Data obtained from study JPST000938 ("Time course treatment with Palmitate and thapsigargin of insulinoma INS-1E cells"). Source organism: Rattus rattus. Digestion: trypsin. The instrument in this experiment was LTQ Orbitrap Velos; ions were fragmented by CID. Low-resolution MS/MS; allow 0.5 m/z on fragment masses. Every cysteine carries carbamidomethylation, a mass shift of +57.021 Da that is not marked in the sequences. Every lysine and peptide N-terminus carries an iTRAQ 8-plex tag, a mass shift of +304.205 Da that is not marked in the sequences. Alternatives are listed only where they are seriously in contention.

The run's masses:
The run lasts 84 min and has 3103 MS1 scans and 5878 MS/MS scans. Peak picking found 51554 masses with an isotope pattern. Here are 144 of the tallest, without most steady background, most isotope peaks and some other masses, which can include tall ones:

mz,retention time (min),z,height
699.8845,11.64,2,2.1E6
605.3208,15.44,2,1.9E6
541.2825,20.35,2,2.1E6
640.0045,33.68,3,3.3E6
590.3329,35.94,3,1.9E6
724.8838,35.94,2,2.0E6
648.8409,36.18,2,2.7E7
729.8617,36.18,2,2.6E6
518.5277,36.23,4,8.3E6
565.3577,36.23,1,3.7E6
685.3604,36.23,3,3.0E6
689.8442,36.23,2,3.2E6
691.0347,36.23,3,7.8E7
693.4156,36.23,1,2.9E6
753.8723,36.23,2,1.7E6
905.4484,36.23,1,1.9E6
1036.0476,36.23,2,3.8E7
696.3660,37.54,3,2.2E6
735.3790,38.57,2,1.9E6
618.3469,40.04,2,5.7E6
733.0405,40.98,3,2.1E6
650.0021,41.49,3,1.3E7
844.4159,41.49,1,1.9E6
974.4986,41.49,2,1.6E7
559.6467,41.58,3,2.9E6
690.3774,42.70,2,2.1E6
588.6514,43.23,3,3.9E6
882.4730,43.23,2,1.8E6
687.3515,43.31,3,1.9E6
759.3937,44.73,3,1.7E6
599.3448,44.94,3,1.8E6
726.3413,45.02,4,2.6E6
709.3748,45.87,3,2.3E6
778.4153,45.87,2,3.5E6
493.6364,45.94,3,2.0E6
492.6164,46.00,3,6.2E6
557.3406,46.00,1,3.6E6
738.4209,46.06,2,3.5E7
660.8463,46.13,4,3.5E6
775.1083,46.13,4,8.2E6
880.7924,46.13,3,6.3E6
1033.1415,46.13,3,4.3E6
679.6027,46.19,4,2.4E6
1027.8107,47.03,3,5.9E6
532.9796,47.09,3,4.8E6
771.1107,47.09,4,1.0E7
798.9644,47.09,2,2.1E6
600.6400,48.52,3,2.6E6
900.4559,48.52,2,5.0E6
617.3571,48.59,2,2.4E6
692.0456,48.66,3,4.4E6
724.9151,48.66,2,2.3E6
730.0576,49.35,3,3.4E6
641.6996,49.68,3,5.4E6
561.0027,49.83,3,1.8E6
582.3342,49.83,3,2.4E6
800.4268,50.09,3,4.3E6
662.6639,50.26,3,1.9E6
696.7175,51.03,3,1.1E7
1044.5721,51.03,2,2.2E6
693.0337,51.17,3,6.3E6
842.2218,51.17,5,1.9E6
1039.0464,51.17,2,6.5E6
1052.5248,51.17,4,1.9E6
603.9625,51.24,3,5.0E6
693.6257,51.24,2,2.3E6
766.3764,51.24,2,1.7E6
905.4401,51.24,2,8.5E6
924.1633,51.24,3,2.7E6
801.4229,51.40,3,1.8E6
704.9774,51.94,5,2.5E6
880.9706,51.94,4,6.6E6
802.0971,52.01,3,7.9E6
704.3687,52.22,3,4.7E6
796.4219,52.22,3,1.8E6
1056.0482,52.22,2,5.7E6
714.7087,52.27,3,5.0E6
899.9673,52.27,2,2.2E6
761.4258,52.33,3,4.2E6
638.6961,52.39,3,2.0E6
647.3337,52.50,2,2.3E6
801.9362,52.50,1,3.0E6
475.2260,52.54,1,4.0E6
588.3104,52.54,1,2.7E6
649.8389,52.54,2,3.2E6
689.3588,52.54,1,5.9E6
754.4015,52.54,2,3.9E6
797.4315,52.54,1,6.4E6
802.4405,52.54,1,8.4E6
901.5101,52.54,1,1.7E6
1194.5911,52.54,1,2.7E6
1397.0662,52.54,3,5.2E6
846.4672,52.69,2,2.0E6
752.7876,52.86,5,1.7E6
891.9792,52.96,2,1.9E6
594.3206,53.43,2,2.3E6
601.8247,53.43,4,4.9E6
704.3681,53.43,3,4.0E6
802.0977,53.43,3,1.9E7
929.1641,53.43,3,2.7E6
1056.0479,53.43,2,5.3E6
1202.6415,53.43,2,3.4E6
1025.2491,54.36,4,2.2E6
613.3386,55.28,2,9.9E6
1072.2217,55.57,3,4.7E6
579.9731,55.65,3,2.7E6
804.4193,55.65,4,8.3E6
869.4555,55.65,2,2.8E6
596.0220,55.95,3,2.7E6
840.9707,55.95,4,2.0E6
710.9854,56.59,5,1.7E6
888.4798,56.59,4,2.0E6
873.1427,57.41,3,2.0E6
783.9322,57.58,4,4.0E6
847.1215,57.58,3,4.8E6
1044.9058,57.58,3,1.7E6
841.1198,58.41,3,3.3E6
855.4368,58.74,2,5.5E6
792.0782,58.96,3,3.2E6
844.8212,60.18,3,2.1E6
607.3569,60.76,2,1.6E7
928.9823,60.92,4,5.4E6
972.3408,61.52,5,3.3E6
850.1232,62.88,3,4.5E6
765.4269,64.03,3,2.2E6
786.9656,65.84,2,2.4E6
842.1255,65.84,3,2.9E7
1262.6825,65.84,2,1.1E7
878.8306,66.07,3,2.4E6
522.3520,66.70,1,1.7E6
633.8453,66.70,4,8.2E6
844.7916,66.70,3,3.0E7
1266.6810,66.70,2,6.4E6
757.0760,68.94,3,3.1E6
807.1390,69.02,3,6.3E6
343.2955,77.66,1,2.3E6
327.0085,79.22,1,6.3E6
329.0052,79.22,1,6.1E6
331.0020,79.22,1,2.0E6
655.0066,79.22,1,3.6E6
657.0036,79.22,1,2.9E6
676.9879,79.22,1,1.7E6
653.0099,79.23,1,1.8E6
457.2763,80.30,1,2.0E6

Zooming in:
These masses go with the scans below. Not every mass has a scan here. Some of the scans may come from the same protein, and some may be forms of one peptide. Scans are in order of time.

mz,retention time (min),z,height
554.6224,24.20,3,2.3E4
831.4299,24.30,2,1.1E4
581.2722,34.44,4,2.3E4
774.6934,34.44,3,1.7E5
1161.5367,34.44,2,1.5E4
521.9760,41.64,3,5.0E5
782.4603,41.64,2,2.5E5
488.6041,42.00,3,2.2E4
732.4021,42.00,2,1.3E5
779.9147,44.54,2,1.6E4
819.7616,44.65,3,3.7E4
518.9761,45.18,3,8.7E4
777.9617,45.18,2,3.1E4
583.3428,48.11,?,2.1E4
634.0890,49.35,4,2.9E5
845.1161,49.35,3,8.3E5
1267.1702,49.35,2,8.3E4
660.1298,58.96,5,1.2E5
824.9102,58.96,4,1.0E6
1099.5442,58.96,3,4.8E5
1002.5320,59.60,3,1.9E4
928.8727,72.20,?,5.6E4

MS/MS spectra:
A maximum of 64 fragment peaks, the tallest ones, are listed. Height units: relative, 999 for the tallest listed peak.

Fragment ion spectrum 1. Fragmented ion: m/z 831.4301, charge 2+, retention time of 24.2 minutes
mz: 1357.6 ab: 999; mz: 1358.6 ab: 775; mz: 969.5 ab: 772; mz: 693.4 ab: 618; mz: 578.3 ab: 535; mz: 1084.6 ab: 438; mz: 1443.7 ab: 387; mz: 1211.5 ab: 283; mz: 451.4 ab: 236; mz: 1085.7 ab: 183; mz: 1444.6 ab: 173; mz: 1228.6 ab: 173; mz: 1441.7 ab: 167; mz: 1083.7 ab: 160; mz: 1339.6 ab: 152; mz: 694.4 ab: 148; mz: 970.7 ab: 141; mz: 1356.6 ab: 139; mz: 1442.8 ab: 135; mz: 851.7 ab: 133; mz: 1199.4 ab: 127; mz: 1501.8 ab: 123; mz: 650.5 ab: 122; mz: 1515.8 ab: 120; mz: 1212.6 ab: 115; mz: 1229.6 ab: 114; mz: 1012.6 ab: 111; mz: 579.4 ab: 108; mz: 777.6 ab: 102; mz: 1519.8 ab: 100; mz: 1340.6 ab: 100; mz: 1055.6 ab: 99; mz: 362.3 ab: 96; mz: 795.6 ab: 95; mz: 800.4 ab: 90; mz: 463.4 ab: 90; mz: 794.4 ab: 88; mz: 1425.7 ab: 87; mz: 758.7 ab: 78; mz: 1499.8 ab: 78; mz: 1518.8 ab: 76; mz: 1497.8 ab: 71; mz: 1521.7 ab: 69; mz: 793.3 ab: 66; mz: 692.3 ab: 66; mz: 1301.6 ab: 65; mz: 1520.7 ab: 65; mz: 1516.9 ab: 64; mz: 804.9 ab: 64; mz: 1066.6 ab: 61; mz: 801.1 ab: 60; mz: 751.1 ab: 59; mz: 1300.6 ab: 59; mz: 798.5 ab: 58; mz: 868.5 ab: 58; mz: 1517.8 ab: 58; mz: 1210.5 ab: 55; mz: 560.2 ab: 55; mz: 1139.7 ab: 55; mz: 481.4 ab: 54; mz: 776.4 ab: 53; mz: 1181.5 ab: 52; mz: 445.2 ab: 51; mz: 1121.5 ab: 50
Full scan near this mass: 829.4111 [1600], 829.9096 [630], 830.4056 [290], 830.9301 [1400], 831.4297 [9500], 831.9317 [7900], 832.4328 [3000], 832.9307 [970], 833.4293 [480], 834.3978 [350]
Candidate: GTDDTW[Dioxidation]AQK (0.90)
Source protein: Unconventional myosin-Va (Myo5a, Q9QYF3, Rattus norvegicus)
Fragment matches: 451.4 is y1, 579.4 is y2, 650.5 is y3, 868.5 is y4, 969.5 is y5, 1084.6 is y6, 1300.6 is y8, 362.3 is b1, 463.4 is b2, 578.3 is b3, 693.4 is b4, 794.4 is b5, 1012.6 is b6, 1211.5 is b8, 1066.6 is y6-H2O, 1181.5 is y7-H2O, 445.2 is b2-H2O, 560.2 is b3-H2O, 776.4 is b5-H2O, 694.4 is b4 M+1, 1085.7 is y6 M+1, 1212.6 is b8 M+1

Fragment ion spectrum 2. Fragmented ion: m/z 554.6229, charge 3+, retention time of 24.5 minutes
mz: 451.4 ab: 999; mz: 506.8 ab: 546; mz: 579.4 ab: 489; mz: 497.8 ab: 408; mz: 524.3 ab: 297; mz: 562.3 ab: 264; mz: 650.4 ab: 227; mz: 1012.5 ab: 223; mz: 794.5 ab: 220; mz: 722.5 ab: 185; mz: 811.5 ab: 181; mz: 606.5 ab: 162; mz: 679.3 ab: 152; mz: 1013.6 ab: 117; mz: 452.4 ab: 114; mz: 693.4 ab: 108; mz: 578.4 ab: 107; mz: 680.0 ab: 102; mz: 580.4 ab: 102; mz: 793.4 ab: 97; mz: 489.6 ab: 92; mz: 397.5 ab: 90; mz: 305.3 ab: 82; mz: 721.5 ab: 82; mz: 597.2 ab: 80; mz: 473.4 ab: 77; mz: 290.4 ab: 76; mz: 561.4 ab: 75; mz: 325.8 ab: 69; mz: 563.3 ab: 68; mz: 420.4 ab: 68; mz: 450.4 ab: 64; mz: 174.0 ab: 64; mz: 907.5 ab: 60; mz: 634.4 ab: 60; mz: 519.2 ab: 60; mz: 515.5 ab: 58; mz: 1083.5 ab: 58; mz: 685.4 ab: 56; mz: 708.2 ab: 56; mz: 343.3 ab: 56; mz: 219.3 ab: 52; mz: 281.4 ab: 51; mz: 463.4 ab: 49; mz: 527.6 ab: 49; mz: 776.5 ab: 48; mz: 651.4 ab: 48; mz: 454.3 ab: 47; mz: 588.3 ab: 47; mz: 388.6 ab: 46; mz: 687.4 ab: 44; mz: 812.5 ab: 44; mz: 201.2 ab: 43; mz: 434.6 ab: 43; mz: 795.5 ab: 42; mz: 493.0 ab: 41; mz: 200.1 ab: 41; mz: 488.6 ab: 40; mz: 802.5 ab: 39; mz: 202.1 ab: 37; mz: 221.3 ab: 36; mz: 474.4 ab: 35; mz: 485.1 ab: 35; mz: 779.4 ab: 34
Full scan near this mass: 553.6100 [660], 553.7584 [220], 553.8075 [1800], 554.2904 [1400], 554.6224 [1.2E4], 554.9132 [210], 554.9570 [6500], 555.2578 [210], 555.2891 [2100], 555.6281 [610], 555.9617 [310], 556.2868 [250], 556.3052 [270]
Same neutral mass as scan 1, at another charge and at about the same time. Shared peaks include scan 1's b2, b3, b4, b5, b6, y1, y2 and y3.
Candidate: GTDDTW[Dioxidation]AQK (0.90)
Source protein: Unconventional myosin-Va (Myo5a, Q9QYF3, Rattus norvegicus)
Fragment matches: 451.4 is y1, 579.4 is y2, 650.4 is y3, 325.8 is y3++, 463.4 is b2, 578.4 is b3, 693.4 is b4, 794.5 is b5, 1012.5 is b6, 506.8 is b6++, 1083.5 is b7, 606.5 is b8++, 562.3 is y2-NH3, 497.8 is b6-H2O++, 452.4 is y1 M+1, 563.3 is y2-NH3 M+1, 580.4 is y2 M+1, 651.4 is y3 M+1, 795.5 is b5 M+1, 1013.6 is b6 M+1

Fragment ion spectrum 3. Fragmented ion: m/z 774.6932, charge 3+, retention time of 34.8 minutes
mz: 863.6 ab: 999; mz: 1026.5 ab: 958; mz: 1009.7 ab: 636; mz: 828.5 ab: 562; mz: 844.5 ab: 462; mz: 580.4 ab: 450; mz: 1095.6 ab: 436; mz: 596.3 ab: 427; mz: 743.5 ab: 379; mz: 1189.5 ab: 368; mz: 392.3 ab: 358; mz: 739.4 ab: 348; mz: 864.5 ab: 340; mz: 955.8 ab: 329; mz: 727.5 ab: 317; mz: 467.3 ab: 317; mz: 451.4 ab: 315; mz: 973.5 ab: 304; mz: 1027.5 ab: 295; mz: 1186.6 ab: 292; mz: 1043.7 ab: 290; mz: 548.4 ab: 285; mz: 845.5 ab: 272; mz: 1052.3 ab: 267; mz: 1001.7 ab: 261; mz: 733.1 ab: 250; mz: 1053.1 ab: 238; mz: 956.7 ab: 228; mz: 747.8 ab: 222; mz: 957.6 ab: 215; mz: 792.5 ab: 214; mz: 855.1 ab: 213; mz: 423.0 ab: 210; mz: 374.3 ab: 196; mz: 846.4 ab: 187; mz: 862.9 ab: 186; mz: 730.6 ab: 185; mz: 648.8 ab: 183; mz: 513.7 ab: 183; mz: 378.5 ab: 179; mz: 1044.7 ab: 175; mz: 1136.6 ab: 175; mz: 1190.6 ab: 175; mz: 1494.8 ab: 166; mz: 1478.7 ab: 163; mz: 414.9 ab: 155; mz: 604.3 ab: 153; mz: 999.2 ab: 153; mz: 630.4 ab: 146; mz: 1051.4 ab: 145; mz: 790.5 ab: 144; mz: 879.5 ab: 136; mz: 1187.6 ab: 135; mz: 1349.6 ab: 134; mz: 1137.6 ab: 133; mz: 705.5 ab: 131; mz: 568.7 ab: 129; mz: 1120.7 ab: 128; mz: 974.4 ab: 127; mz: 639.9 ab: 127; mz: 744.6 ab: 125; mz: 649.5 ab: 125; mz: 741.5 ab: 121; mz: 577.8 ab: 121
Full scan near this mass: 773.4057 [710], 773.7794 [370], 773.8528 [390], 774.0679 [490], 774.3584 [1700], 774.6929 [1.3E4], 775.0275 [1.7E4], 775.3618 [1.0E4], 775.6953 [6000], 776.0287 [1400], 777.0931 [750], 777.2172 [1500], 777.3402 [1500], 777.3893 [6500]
Candidate: SPDTSAYCYETM[Dioxidation]EK (0.90)
Source protein: Microtubule-associated protein 1B (Map1b, P15205, Rattus norvegicus)
Fragment matches: 451.4 is y1, 580.4 is y2, 743.5 is y3, 844.5 is y4, 423.0 is y4++, 973.5 is y5, 1136.6 is y6, 648.8 is y7++, 730.6 is y8++, 392.3 is b1, 604.3 is b3, 705.5 is b4, 792.5 is b5, 863.6 is b6, 1026.5 is b7, 513.7 is b7++, 1186.6 is b8, 1349.6 is b9, 1478.7 is b10, 790.5 is b11++, 639.9 is y7-H2O++, 862.9 is b12-H2O++, 744.6 is y3 M+1, 864.5 is b6 M+1, 974.4 is y5 M+1, 1027.5 is b7 M+1, 1137.6 is y6 M+1, 1187.6 is b8 M+1

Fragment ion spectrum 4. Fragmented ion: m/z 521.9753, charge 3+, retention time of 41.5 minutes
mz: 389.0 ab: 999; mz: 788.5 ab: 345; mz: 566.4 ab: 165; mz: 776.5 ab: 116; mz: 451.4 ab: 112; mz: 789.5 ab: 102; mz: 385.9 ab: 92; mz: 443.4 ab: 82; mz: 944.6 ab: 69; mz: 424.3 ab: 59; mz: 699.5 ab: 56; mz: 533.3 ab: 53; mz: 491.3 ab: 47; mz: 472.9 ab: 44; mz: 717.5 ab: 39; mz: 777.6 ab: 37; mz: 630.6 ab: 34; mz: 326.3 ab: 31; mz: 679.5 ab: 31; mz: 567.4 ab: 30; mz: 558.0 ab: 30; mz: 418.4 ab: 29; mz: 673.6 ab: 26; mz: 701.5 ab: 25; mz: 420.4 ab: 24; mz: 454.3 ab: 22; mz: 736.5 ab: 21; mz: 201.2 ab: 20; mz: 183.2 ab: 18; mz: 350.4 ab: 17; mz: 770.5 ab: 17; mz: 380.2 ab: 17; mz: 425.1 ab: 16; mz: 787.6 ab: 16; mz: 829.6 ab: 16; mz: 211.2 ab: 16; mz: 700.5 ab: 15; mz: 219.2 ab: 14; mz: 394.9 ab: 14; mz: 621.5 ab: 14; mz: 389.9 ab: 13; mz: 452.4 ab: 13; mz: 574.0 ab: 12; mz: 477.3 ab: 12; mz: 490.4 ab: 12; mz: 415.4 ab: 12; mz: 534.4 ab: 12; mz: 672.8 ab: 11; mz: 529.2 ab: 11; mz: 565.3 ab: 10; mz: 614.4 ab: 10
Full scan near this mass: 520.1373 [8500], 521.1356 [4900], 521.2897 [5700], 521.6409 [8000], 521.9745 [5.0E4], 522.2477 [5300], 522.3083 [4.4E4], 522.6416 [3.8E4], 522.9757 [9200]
Candidate: IDPSAPLDK (0.99)
Source protein: Alcohol dehydrogenase class-3 (Adh5, P12711, Rattus norvegicus)
Fragment matches: 451.4 is y1, 566.4 is y2, 679.5 is y3, 776.5 is y4, 389.0 is y4++, 424.3 is y5++, 418.4 is b1, 533.3 is b2, 717.5 is b4, 788.5 is b5, 443.4 is b6++, 699.5 is b4-H2O, 385.9 is b5-H2O++, 452.4 is y1 M+1, 534.4 is b2 M+1, 567.4 is y2 M+1, 700.5 is b4-H2O M+1, 777.6 is y4 M+1, 789.5 is b5 M+1

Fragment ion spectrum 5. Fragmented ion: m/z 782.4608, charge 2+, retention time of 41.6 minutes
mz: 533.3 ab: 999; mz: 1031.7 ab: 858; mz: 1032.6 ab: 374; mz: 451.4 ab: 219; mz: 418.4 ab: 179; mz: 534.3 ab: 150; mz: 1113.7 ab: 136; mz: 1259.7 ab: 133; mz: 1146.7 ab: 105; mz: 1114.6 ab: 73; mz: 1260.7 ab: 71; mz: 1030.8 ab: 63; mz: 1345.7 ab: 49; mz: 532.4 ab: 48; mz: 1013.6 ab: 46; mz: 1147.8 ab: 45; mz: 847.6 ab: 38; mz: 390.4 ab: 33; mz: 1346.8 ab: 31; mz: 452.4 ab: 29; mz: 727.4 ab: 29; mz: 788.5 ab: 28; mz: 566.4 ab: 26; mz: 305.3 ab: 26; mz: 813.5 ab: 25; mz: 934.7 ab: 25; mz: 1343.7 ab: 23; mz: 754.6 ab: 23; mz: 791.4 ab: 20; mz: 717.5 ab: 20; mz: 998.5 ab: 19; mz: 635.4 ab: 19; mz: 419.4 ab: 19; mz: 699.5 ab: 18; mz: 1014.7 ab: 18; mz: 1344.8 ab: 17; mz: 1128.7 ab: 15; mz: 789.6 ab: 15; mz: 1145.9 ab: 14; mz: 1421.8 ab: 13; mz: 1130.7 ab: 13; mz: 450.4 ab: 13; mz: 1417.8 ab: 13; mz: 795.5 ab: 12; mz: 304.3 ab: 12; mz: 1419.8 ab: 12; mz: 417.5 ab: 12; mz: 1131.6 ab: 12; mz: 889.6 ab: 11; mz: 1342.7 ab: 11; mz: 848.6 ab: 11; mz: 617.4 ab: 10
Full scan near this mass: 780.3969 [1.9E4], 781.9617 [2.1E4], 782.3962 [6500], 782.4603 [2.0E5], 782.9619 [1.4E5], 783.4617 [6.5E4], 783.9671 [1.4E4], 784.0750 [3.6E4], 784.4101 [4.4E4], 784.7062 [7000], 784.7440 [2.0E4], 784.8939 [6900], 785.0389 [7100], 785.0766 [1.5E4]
The same neutral mass as scan 4, in a different charge state and at about the same time. The peaks in common include scan 4's b1, b2, b4, b5, y1 and y2.
Candidate: IDPSAPLDK (0.99)
Source protein: Alcohol dehydrogenase class-3 (Adh5, P12711, Rattus norvegicus)
Fragment matches: 451.4 is y1, 566.4 is y2, 847.6 is y5, 934.7 is y6, 1031.7 is y7, 1146.7 is y8, 418.4 is b1, 533.3 is b2, 717.5 is b4, 788.5 is b5, 1113.7 is b8, 1013.6 is y7-H2O, 699.5 is b4-H2O, 390.4 is a1, 419.4 is b1 M+1, 452.4 is y1 M+1, 534.3 is b2 M+1, 789.6 is b5 M+1, 848.6 is y5 M+1, 1032.6 is y7 M+1, 1114.6 is b8 M+1, 1147.8 is y8 M+1

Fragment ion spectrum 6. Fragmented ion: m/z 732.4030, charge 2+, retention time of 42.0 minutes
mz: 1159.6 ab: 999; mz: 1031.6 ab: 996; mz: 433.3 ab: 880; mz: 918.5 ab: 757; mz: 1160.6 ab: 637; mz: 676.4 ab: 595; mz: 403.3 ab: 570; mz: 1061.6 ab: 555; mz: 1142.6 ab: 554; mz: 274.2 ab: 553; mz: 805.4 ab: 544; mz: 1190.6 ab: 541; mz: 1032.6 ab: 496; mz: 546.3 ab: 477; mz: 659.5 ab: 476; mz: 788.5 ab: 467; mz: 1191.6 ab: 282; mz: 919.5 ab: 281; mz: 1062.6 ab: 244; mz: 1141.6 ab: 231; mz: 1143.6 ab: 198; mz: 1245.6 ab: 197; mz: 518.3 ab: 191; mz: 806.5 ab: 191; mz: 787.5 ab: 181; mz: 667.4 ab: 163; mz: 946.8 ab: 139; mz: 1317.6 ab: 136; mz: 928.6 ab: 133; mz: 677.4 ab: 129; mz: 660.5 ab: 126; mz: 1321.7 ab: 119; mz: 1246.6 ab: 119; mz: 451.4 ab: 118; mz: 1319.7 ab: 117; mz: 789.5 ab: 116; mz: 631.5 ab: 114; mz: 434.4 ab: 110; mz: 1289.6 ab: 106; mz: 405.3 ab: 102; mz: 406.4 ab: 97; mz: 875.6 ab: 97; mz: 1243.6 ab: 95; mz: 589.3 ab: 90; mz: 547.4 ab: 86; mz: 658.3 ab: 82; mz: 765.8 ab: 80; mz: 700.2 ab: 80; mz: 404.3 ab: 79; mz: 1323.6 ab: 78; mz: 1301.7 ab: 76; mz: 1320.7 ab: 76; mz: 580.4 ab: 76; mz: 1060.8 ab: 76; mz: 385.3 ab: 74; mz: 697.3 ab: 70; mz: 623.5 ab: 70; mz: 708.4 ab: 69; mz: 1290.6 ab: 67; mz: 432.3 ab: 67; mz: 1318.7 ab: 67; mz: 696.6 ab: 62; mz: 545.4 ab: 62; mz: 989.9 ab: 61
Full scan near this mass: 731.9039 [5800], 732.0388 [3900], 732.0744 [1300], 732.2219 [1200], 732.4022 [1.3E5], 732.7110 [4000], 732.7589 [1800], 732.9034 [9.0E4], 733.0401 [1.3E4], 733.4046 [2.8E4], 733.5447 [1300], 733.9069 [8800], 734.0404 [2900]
Candidate: QLIESADEVR (0.99)
Source protein: Transcription initiation factor TFIID subunit (Taf1, A0A8I6A7M0, Rattus norvegicus)
Fragment matches: 274.2 is y2, 403.3 is y3, 518.3 is y4, 589.3 is y5, 676.4 is y6, 805.4 is y7, 918.5 is y8, 1031.6 is y9, 433.3 is b1, 546.3 is b2, 659.5 is b3, 788.5 is b4, 875.6 is b5, 1061.6 is b7, 1190.6 is b8, 1289.6 is b9, 385.3 is y3-H2O, 658.3 is y6-H2O, 787.5 is y7-H2O, 928.6 is b6-H2O, 405.3 is a1, 631.5 is a3, 404.3 is y3 M+1, 434.4 is b1 M+1, 547.4 is b2 M+1, 660.5 is b3 M+1, 677.4 is y6 M+1, 789.5 is b4 M+1, 806.5 is y7 M+1, 919.5 is y8 M+1, 1032.6 is y9 M+1, 1062.6 is b7 M+1, 1191.6 is b8 M+1, 1290.6 is b9 M+1

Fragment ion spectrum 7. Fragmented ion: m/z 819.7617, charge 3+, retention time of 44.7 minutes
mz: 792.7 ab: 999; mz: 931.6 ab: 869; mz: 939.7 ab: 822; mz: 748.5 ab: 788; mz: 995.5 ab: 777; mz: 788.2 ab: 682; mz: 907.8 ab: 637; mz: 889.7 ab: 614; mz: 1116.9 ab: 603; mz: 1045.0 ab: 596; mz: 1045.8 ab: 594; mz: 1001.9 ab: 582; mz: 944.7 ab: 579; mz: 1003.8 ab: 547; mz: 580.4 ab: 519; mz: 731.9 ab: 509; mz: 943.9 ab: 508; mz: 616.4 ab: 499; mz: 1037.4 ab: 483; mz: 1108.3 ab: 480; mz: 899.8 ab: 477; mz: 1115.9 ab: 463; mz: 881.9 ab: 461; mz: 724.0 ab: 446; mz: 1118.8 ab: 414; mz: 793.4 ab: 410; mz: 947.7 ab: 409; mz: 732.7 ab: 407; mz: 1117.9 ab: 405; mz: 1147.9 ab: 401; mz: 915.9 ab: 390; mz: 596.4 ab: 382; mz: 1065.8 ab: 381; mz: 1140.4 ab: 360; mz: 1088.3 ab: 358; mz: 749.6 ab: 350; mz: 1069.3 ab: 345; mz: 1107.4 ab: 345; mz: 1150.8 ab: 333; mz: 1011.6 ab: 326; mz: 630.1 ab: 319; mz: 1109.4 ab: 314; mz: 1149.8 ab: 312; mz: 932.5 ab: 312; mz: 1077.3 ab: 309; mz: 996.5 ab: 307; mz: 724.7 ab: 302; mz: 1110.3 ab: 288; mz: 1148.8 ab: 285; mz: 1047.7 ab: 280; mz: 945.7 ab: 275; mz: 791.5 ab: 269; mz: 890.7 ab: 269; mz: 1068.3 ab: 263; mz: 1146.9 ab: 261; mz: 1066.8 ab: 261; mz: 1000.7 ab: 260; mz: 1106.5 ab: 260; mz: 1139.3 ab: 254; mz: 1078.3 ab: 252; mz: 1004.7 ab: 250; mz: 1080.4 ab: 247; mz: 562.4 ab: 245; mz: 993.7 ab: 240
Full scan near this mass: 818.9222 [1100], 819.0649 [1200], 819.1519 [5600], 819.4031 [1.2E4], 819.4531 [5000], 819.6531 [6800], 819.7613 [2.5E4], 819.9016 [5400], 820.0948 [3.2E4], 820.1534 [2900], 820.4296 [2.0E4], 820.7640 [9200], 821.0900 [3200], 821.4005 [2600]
Candidate: no peptide assigned

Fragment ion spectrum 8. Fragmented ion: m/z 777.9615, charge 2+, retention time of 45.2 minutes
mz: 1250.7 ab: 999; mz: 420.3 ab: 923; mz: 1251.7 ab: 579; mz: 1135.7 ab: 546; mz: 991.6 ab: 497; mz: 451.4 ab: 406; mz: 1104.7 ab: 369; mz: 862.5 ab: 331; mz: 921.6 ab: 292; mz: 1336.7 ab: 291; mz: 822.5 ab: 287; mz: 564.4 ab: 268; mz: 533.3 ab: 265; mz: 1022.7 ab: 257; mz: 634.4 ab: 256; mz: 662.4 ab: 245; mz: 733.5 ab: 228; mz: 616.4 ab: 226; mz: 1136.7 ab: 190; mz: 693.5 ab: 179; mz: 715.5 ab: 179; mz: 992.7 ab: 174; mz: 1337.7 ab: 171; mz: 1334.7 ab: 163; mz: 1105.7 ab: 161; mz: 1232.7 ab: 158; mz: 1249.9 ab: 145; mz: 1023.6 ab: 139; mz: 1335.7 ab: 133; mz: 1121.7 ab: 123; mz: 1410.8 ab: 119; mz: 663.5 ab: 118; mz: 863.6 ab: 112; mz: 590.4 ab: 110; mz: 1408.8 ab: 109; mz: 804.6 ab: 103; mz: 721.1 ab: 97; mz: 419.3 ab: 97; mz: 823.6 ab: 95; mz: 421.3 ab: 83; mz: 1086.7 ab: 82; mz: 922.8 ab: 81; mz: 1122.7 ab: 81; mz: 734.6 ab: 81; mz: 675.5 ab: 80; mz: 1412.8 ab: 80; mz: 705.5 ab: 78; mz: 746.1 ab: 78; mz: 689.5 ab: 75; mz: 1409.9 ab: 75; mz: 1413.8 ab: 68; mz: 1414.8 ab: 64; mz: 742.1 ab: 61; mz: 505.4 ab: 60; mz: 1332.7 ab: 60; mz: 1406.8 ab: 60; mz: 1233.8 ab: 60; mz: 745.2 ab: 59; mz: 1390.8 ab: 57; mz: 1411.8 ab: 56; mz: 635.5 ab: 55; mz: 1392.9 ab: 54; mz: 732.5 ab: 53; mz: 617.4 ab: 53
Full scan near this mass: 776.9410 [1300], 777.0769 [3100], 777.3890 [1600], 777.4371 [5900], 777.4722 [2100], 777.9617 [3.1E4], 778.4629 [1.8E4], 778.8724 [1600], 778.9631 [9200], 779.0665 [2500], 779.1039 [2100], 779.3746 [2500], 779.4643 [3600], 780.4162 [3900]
Candidate: DLTVEELK (0.99)
Source protein: UEV and lactate/malate dehyrogenase domains (Uevld, A0A8I6ALM7, Rattus norvegicus)
Fragment matches: 451.4 is y1, 564.4 is y2, 693.5 is y3, 822.5 is y4, 921.6 is y5, 1022.7 is y6, 1135.7 is y7, 420.3 is b1, 533.3 is b2, 634.4 is b3, 733.5 is b4, 862.5 is b5, 991.6 is b6, 1104.7 is b7, 675.5 is y3-H2O, 616.4 is b3-H2O, 715.5 is b4-H2O, 1086.7 is b7-H2O, 505.4 is a2, 705.5 is a4, 421.3 is b1 M+1, 635.5 is b3 M+1, 734.6 is b4 M+1, 823.6 is y4 M+1, 863.6 is b5 M+1, 922.8 is y5 M+1, 992.7 is b6 M+1, 1023.6 is y6 M+1, 1105.7 is b7 M+1, 1136.7 is y7 M+1

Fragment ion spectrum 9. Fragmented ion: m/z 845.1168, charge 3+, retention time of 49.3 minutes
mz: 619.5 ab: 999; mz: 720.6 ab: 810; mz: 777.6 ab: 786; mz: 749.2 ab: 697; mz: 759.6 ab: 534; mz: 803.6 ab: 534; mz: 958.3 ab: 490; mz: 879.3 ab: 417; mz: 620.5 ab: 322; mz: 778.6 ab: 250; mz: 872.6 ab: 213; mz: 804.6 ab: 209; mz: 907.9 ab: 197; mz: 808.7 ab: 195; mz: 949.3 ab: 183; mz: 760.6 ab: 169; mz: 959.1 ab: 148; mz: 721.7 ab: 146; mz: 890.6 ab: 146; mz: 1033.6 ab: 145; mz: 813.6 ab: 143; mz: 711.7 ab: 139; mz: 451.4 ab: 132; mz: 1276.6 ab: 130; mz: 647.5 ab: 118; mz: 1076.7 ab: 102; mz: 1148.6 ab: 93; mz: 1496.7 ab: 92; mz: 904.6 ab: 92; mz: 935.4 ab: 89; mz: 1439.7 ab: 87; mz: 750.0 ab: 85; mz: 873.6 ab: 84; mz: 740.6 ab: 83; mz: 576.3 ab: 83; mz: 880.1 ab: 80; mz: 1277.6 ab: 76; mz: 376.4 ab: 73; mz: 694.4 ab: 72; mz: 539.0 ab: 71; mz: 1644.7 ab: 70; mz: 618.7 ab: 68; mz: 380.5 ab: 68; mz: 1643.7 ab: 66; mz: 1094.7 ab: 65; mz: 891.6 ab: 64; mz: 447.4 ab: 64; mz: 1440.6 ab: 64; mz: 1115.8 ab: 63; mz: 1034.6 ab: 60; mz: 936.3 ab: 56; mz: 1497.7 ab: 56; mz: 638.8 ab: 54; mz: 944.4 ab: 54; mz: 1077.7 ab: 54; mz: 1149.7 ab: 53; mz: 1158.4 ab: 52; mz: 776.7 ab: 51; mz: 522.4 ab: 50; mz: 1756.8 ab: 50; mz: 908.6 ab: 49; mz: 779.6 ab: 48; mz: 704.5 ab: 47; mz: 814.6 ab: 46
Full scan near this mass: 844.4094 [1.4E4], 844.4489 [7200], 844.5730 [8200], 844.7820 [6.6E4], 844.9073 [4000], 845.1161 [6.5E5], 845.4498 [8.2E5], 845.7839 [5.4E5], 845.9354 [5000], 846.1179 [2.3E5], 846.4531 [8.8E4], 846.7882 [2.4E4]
Candidate: AAEAGVTEDQYGFLGTPAK (0.99)
Source protein: Microtubule-associated protein 1B (Map1b, P15205, Rattus norvegicus)
Fragment matches: 451.4 is y1, 522.4 is y2, 619.5 is y3, 777.6 is y5, 890.6 is y6, 1094.7 is y8, 944.4 is y15++, 376.4 is b1, 447.4 is b2, 576.3 is b3, 647.5 is b4, 704.5 is b5, 803.6 is b6, 904.6 is b7, 1033.6 is b8, 1148.6 is b9, 1276.6 is b10, 638.8 is b10++, 1439.7 is b11, 1496.7 is b12, 749.2 is b12++, 879.3 is b14++, 907.9 is b15++, 958.3 is b16++, 759.6 is y5-H2O, 872.6 is y6-H2O, 1076.7 is y8-H2O, 711.7 is b11-H2O++, 813.6 is b13-H2O++, 949.3 is b16-H2O++, 720.6 is b11++ or y4, 620.5 is y3 M+1, 778.6 is y5 M+1, 804.6 is b6 M+1, 891.6 is y6 M+1, 1034.6 is b8 M+1, 1149.7 is b9 M+1, 1277.6 is b10 M+1, 1440.6 is b11 M+1, 1497.7 is b12 M+1

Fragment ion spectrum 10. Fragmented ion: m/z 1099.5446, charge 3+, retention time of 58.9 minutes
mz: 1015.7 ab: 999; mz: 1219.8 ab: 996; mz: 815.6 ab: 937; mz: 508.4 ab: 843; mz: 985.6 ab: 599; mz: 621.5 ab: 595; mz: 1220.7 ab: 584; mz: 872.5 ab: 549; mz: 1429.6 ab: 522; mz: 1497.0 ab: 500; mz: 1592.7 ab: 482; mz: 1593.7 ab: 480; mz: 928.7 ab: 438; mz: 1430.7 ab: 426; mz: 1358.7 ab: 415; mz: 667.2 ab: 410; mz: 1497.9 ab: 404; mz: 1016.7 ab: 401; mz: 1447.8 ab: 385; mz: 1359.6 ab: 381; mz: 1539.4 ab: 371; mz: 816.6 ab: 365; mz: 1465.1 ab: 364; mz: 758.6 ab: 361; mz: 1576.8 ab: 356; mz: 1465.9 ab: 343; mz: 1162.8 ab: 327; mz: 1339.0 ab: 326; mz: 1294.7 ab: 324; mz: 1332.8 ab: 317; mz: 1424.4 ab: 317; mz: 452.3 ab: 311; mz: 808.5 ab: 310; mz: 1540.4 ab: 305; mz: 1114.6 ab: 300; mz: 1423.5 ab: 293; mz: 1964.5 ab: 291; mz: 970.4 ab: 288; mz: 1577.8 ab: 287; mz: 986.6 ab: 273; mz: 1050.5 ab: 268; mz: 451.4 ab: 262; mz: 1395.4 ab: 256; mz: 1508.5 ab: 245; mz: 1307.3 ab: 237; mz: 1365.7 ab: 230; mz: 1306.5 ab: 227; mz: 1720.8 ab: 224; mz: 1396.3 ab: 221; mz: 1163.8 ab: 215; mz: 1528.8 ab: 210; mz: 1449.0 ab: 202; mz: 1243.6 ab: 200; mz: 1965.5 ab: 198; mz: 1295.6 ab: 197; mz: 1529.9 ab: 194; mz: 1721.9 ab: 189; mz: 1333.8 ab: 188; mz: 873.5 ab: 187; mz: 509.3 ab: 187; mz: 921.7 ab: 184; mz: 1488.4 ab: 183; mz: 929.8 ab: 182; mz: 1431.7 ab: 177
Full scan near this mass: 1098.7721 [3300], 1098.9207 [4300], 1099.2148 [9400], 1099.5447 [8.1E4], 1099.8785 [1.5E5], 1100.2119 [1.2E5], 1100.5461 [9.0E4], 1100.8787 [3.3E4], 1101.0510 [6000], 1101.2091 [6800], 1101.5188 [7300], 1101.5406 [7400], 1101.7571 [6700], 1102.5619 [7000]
Candidate: M[Oxidation]SFGEIEEDAYQEDLGFSLGHLGK (0.99)
Source protein: U4/U6 small nuclear ribonucleoprotein Prp31 (Prpf31, A6KS26, Rattus norvegicus)
Fragment matches: 451.4 is y1, 508.4 is y2, 621.5 is y3, 758.6 is y4, 815.6 is y5, 928.7 is y6, 1015.7 is y7, 1162.8 is y8, 1219.8 is y9, 1332.8 is y10, 667.2 is y10++, 1447.8 is y11, 1576.8 is y12, 970.4 is y15++, 1306.5 is y21++, 452.3 is b1, 872.5 is b5, 985.6 is b6, 1114.6 is b7, 1243.6 is b8, 1358.7 is b9, 1429.6 is b10, 1592.7 is b11, 1720.8 is b12, 1339.0 is b21++, 1395.4 is b22++, 1423.5 is y23++ or b23++, 509.3 is y2 M+1, 816.6 is y5 M+1, 873.5 is b5 M+1, 929.8 is y6 M+1, 986.6 is b6 M+1, 1016.7 is y7 M+1, 1163.8 is y8 M+1, 1220.7 is y9 M+1, 1333.8 is y10 M+1, 1359.6 is b9 M+1, 1430.7 is b10 M+1, 1449.0 is y11 M+1, 1577.8 is y12 M+1, 1593.7 is b11 M+1, 1721.9 is b12 M+1

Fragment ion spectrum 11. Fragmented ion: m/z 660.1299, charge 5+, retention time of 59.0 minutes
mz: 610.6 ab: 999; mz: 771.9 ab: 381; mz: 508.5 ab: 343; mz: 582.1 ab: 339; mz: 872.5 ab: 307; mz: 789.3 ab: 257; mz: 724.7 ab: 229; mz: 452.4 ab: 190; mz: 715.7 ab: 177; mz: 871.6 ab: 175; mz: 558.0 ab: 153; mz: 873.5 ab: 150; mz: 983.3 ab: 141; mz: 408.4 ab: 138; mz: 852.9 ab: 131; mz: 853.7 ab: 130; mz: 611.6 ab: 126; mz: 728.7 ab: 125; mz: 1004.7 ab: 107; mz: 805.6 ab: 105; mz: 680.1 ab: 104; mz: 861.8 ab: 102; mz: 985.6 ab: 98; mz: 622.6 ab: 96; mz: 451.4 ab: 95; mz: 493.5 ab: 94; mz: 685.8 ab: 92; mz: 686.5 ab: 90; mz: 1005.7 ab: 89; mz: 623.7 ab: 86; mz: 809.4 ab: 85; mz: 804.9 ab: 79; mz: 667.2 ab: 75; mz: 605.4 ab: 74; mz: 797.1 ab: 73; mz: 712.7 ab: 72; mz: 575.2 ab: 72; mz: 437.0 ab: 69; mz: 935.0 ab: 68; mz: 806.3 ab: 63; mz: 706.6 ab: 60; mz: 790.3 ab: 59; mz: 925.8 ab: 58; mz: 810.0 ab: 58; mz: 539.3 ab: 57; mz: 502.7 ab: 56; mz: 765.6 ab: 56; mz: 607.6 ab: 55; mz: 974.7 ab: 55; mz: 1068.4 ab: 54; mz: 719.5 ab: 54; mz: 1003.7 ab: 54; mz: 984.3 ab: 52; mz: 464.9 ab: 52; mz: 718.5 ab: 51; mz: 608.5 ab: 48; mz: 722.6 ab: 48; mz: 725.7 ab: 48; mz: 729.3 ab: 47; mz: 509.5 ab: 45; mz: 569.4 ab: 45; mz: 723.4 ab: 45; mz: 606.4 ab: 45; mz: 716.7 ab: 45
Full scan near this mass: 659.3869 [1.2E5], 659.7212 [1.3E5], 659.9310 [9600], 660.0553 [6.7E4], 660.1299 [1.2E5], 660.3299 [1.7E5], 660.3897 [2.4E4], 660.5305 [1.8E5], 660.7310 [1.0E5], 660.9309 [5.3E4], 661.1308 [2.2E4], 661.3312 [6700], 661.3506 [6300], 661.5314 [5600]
The same neutral mass as scan 10, in a different charge state and at about the same time. Recurring here: scan 10's b1, b5, b6, y1 and y2.
Candidate: M[Oxidation]SFGEIEEDAYQEDLGFSLGHLGK (0.99)
Source protein: U4/U6 small nuclear ribonucleoprotein Prp31 (Prpf31, A6KS26, Rattus norvegicus)
Fragment matches: 451.4 is y1, 508.5 is y2, 408.4 is y5++, 464.9 is y6++, 582.1 is y8++, 610.6 is y9++, 724.7 is y11++, 789.3 is y12++, 728.7 is y17+++, 809.4 is y19+++, 452.4 is b1, 539.3 is b2, 686.5 is b3, 872.5 is b5, 985.6 is b6, 493.5 is b6++, 558.0 is b7++, 622.6 is b8++, 983.3 is b14++, 509.5 is y2 M+1, 873.5 is b5 M+1

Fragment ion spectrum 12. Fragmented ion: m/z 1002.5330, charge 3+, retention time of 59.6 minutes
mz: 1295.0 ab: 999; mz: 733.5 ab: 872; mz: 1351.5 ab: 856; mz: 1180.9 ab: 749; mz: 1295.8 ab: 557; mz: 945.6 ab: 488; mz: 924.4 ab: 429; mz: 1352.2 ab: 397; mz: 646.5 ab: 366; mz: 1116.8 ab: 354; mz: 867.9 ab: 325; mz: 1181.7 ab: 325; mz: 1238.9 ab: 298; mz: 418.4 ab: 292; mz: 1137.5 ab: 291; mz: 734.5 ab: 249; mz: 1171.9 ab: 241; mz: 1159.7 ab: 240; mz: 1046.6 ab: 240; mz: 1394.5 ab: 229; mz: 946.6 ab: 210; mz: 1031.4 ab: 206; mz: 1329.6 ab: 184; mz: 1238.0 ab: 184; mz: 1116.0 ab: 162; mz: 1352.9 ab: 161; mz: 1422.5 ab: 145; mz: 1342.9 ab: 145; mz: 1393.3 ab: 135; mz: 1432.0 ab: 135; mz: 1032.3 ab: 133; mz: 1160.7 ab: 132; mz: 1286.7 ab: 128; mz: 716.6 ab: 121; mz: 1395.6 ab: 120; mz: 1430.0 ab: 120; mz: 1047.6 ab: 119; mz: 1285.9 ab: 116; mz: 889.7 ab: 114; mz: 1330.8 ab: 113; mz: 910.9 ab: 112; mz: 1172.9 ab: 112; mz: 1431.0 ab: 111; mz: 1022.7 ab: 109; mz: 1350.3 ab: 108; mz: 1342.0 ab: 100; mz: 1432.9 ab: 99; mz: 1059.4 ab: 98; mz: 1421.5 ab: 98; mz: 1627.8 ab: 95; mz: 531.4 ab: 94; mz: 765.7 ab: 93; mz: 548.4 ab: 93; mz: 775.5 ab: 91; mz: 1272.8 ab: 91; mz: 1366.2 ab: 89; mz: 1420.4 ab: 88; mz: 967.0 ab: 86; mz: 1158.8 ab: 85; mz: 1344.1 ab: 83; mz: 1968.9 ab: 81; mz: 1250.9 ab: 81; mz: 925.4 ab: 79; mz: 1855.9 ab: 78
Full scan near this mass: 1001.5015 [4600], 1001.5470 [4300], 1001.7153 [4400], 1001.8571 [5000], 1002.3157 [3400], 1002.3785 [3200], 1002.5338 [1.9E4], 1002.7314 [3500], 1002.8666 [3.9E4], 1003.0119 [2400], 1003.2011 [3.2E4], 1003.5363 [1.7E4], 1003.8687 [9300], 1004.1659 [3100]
Candidate: IIDENNLQREFGILTPDNLTETR (0.99)
Source protein: Ac2-233 (Igtp, Q7TPJ1, Rattus norvegicus)
Fragment matches: 733.5 is y6, 945.6 is y8, 1046.6 is y9, 1159.7 is y10, 1272.8 is y11, 1059.4 is y18++, 1116.0 is y19++, 1180.9 is y20++, 1238.0 is y21++, 1295.0 is y22++, 418.4 is b1, 531.4 is b2, 646.5 is b3, 775.5 is b4, 889.7 is b5, 765.7 is b10++, 867.9 is b12++, 924.4 is b13++, 1031.4 is b15++, 1137.5 is b17++, 1250.9 is b19++, 1366.2 is b21++, 1171.9 is y20-H2O++, 1285.9 is y22-H2O++, 734.5 is y6 M+1, 946.6 is y8 M+1, 1047.6 is y9 M+1, 1160.7 is y10 M+1

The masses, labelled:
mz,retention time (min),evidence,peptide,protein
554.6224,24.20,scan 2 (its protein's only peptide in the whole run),GTDDTW[Dioxidation]AQK,Myo5a (rests on one peptide)
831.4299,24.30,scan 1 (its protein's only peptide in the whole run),GTDDTW[Dioxidation]AQK,Myo5a (rests on one peptide)
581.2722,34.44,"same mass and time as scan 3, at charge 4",SPDTSAYCYETM[Dioxidation]EK,Map1b
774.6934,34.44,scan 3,SPDTSAYCYETM[Dioxidation]EK,Map1b
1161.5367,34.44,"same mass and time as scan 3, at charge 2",SPDTSAYCYETM[Dioxidation]EK,Map1b
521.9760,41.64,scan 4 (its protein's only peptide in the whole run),IDPSAPLDK,Adh5 (rests on one peptide)
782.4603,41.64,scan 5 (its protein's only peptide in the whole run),IDPSAPLDK,Adh5 (rests on one peptide)
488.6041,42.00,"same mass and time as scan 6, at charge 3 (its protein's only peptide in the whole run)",QLIESADEVR,Taf1 (rests on one peptide)
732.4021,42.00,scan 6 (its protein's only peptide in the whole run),QLIESADEVR,Taf1 (rests on one peptide)
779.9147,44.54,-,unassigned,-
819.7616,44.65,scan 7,unassigned,-
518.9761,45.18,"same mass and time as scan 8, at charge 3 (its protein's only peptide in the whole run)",DLTVEELK,Uevld (rests on one peptide)
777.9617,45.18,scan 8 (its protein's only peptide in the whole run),DLTVEELK,Uevld (rests on one peptide)
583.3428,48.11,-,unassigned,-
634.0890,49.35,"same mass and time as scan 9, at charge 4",AAEAGVTEDQYGFLGTPAK,Map1b
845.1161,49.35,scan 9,AAEAGVTEDQYGFLGTPAK,Map1b
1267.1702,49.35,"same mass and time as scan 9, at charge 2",AAEAGVTEDQYGFLGTPAK,Map1b
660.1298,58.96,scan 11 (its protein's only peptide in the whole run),M[Oxidation]SFGEIEEDAYQEDLGFSLGHLGK,Prpf31 (rests on one peptide)
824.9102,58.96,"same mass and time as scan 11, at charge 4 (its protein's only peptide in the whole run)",M[Oxidation]SFGEIEEDAYQEDLGFSLGHLGK,Prpf31 (rests on one peptide)
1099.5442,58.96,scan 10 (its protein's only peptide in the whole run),M[Oxidation]SFGEIEEDAYQEDLGFSLGHLGK,Prpf31 (rests on one peptide)
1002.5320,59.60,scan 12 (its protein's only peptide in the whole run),IIDENNLQREFGILTPDNLTETR,Igtp (rests on one peptide)
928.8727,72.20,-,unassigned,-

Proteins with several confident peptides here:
- Scans 3 and 9: 2 peptides of Microtubule-associated protein 1B (Map1b, P15205, Rattus norvegicus). These scans cover residues 1046-1064 and 2027-2040 of its 2461 residues.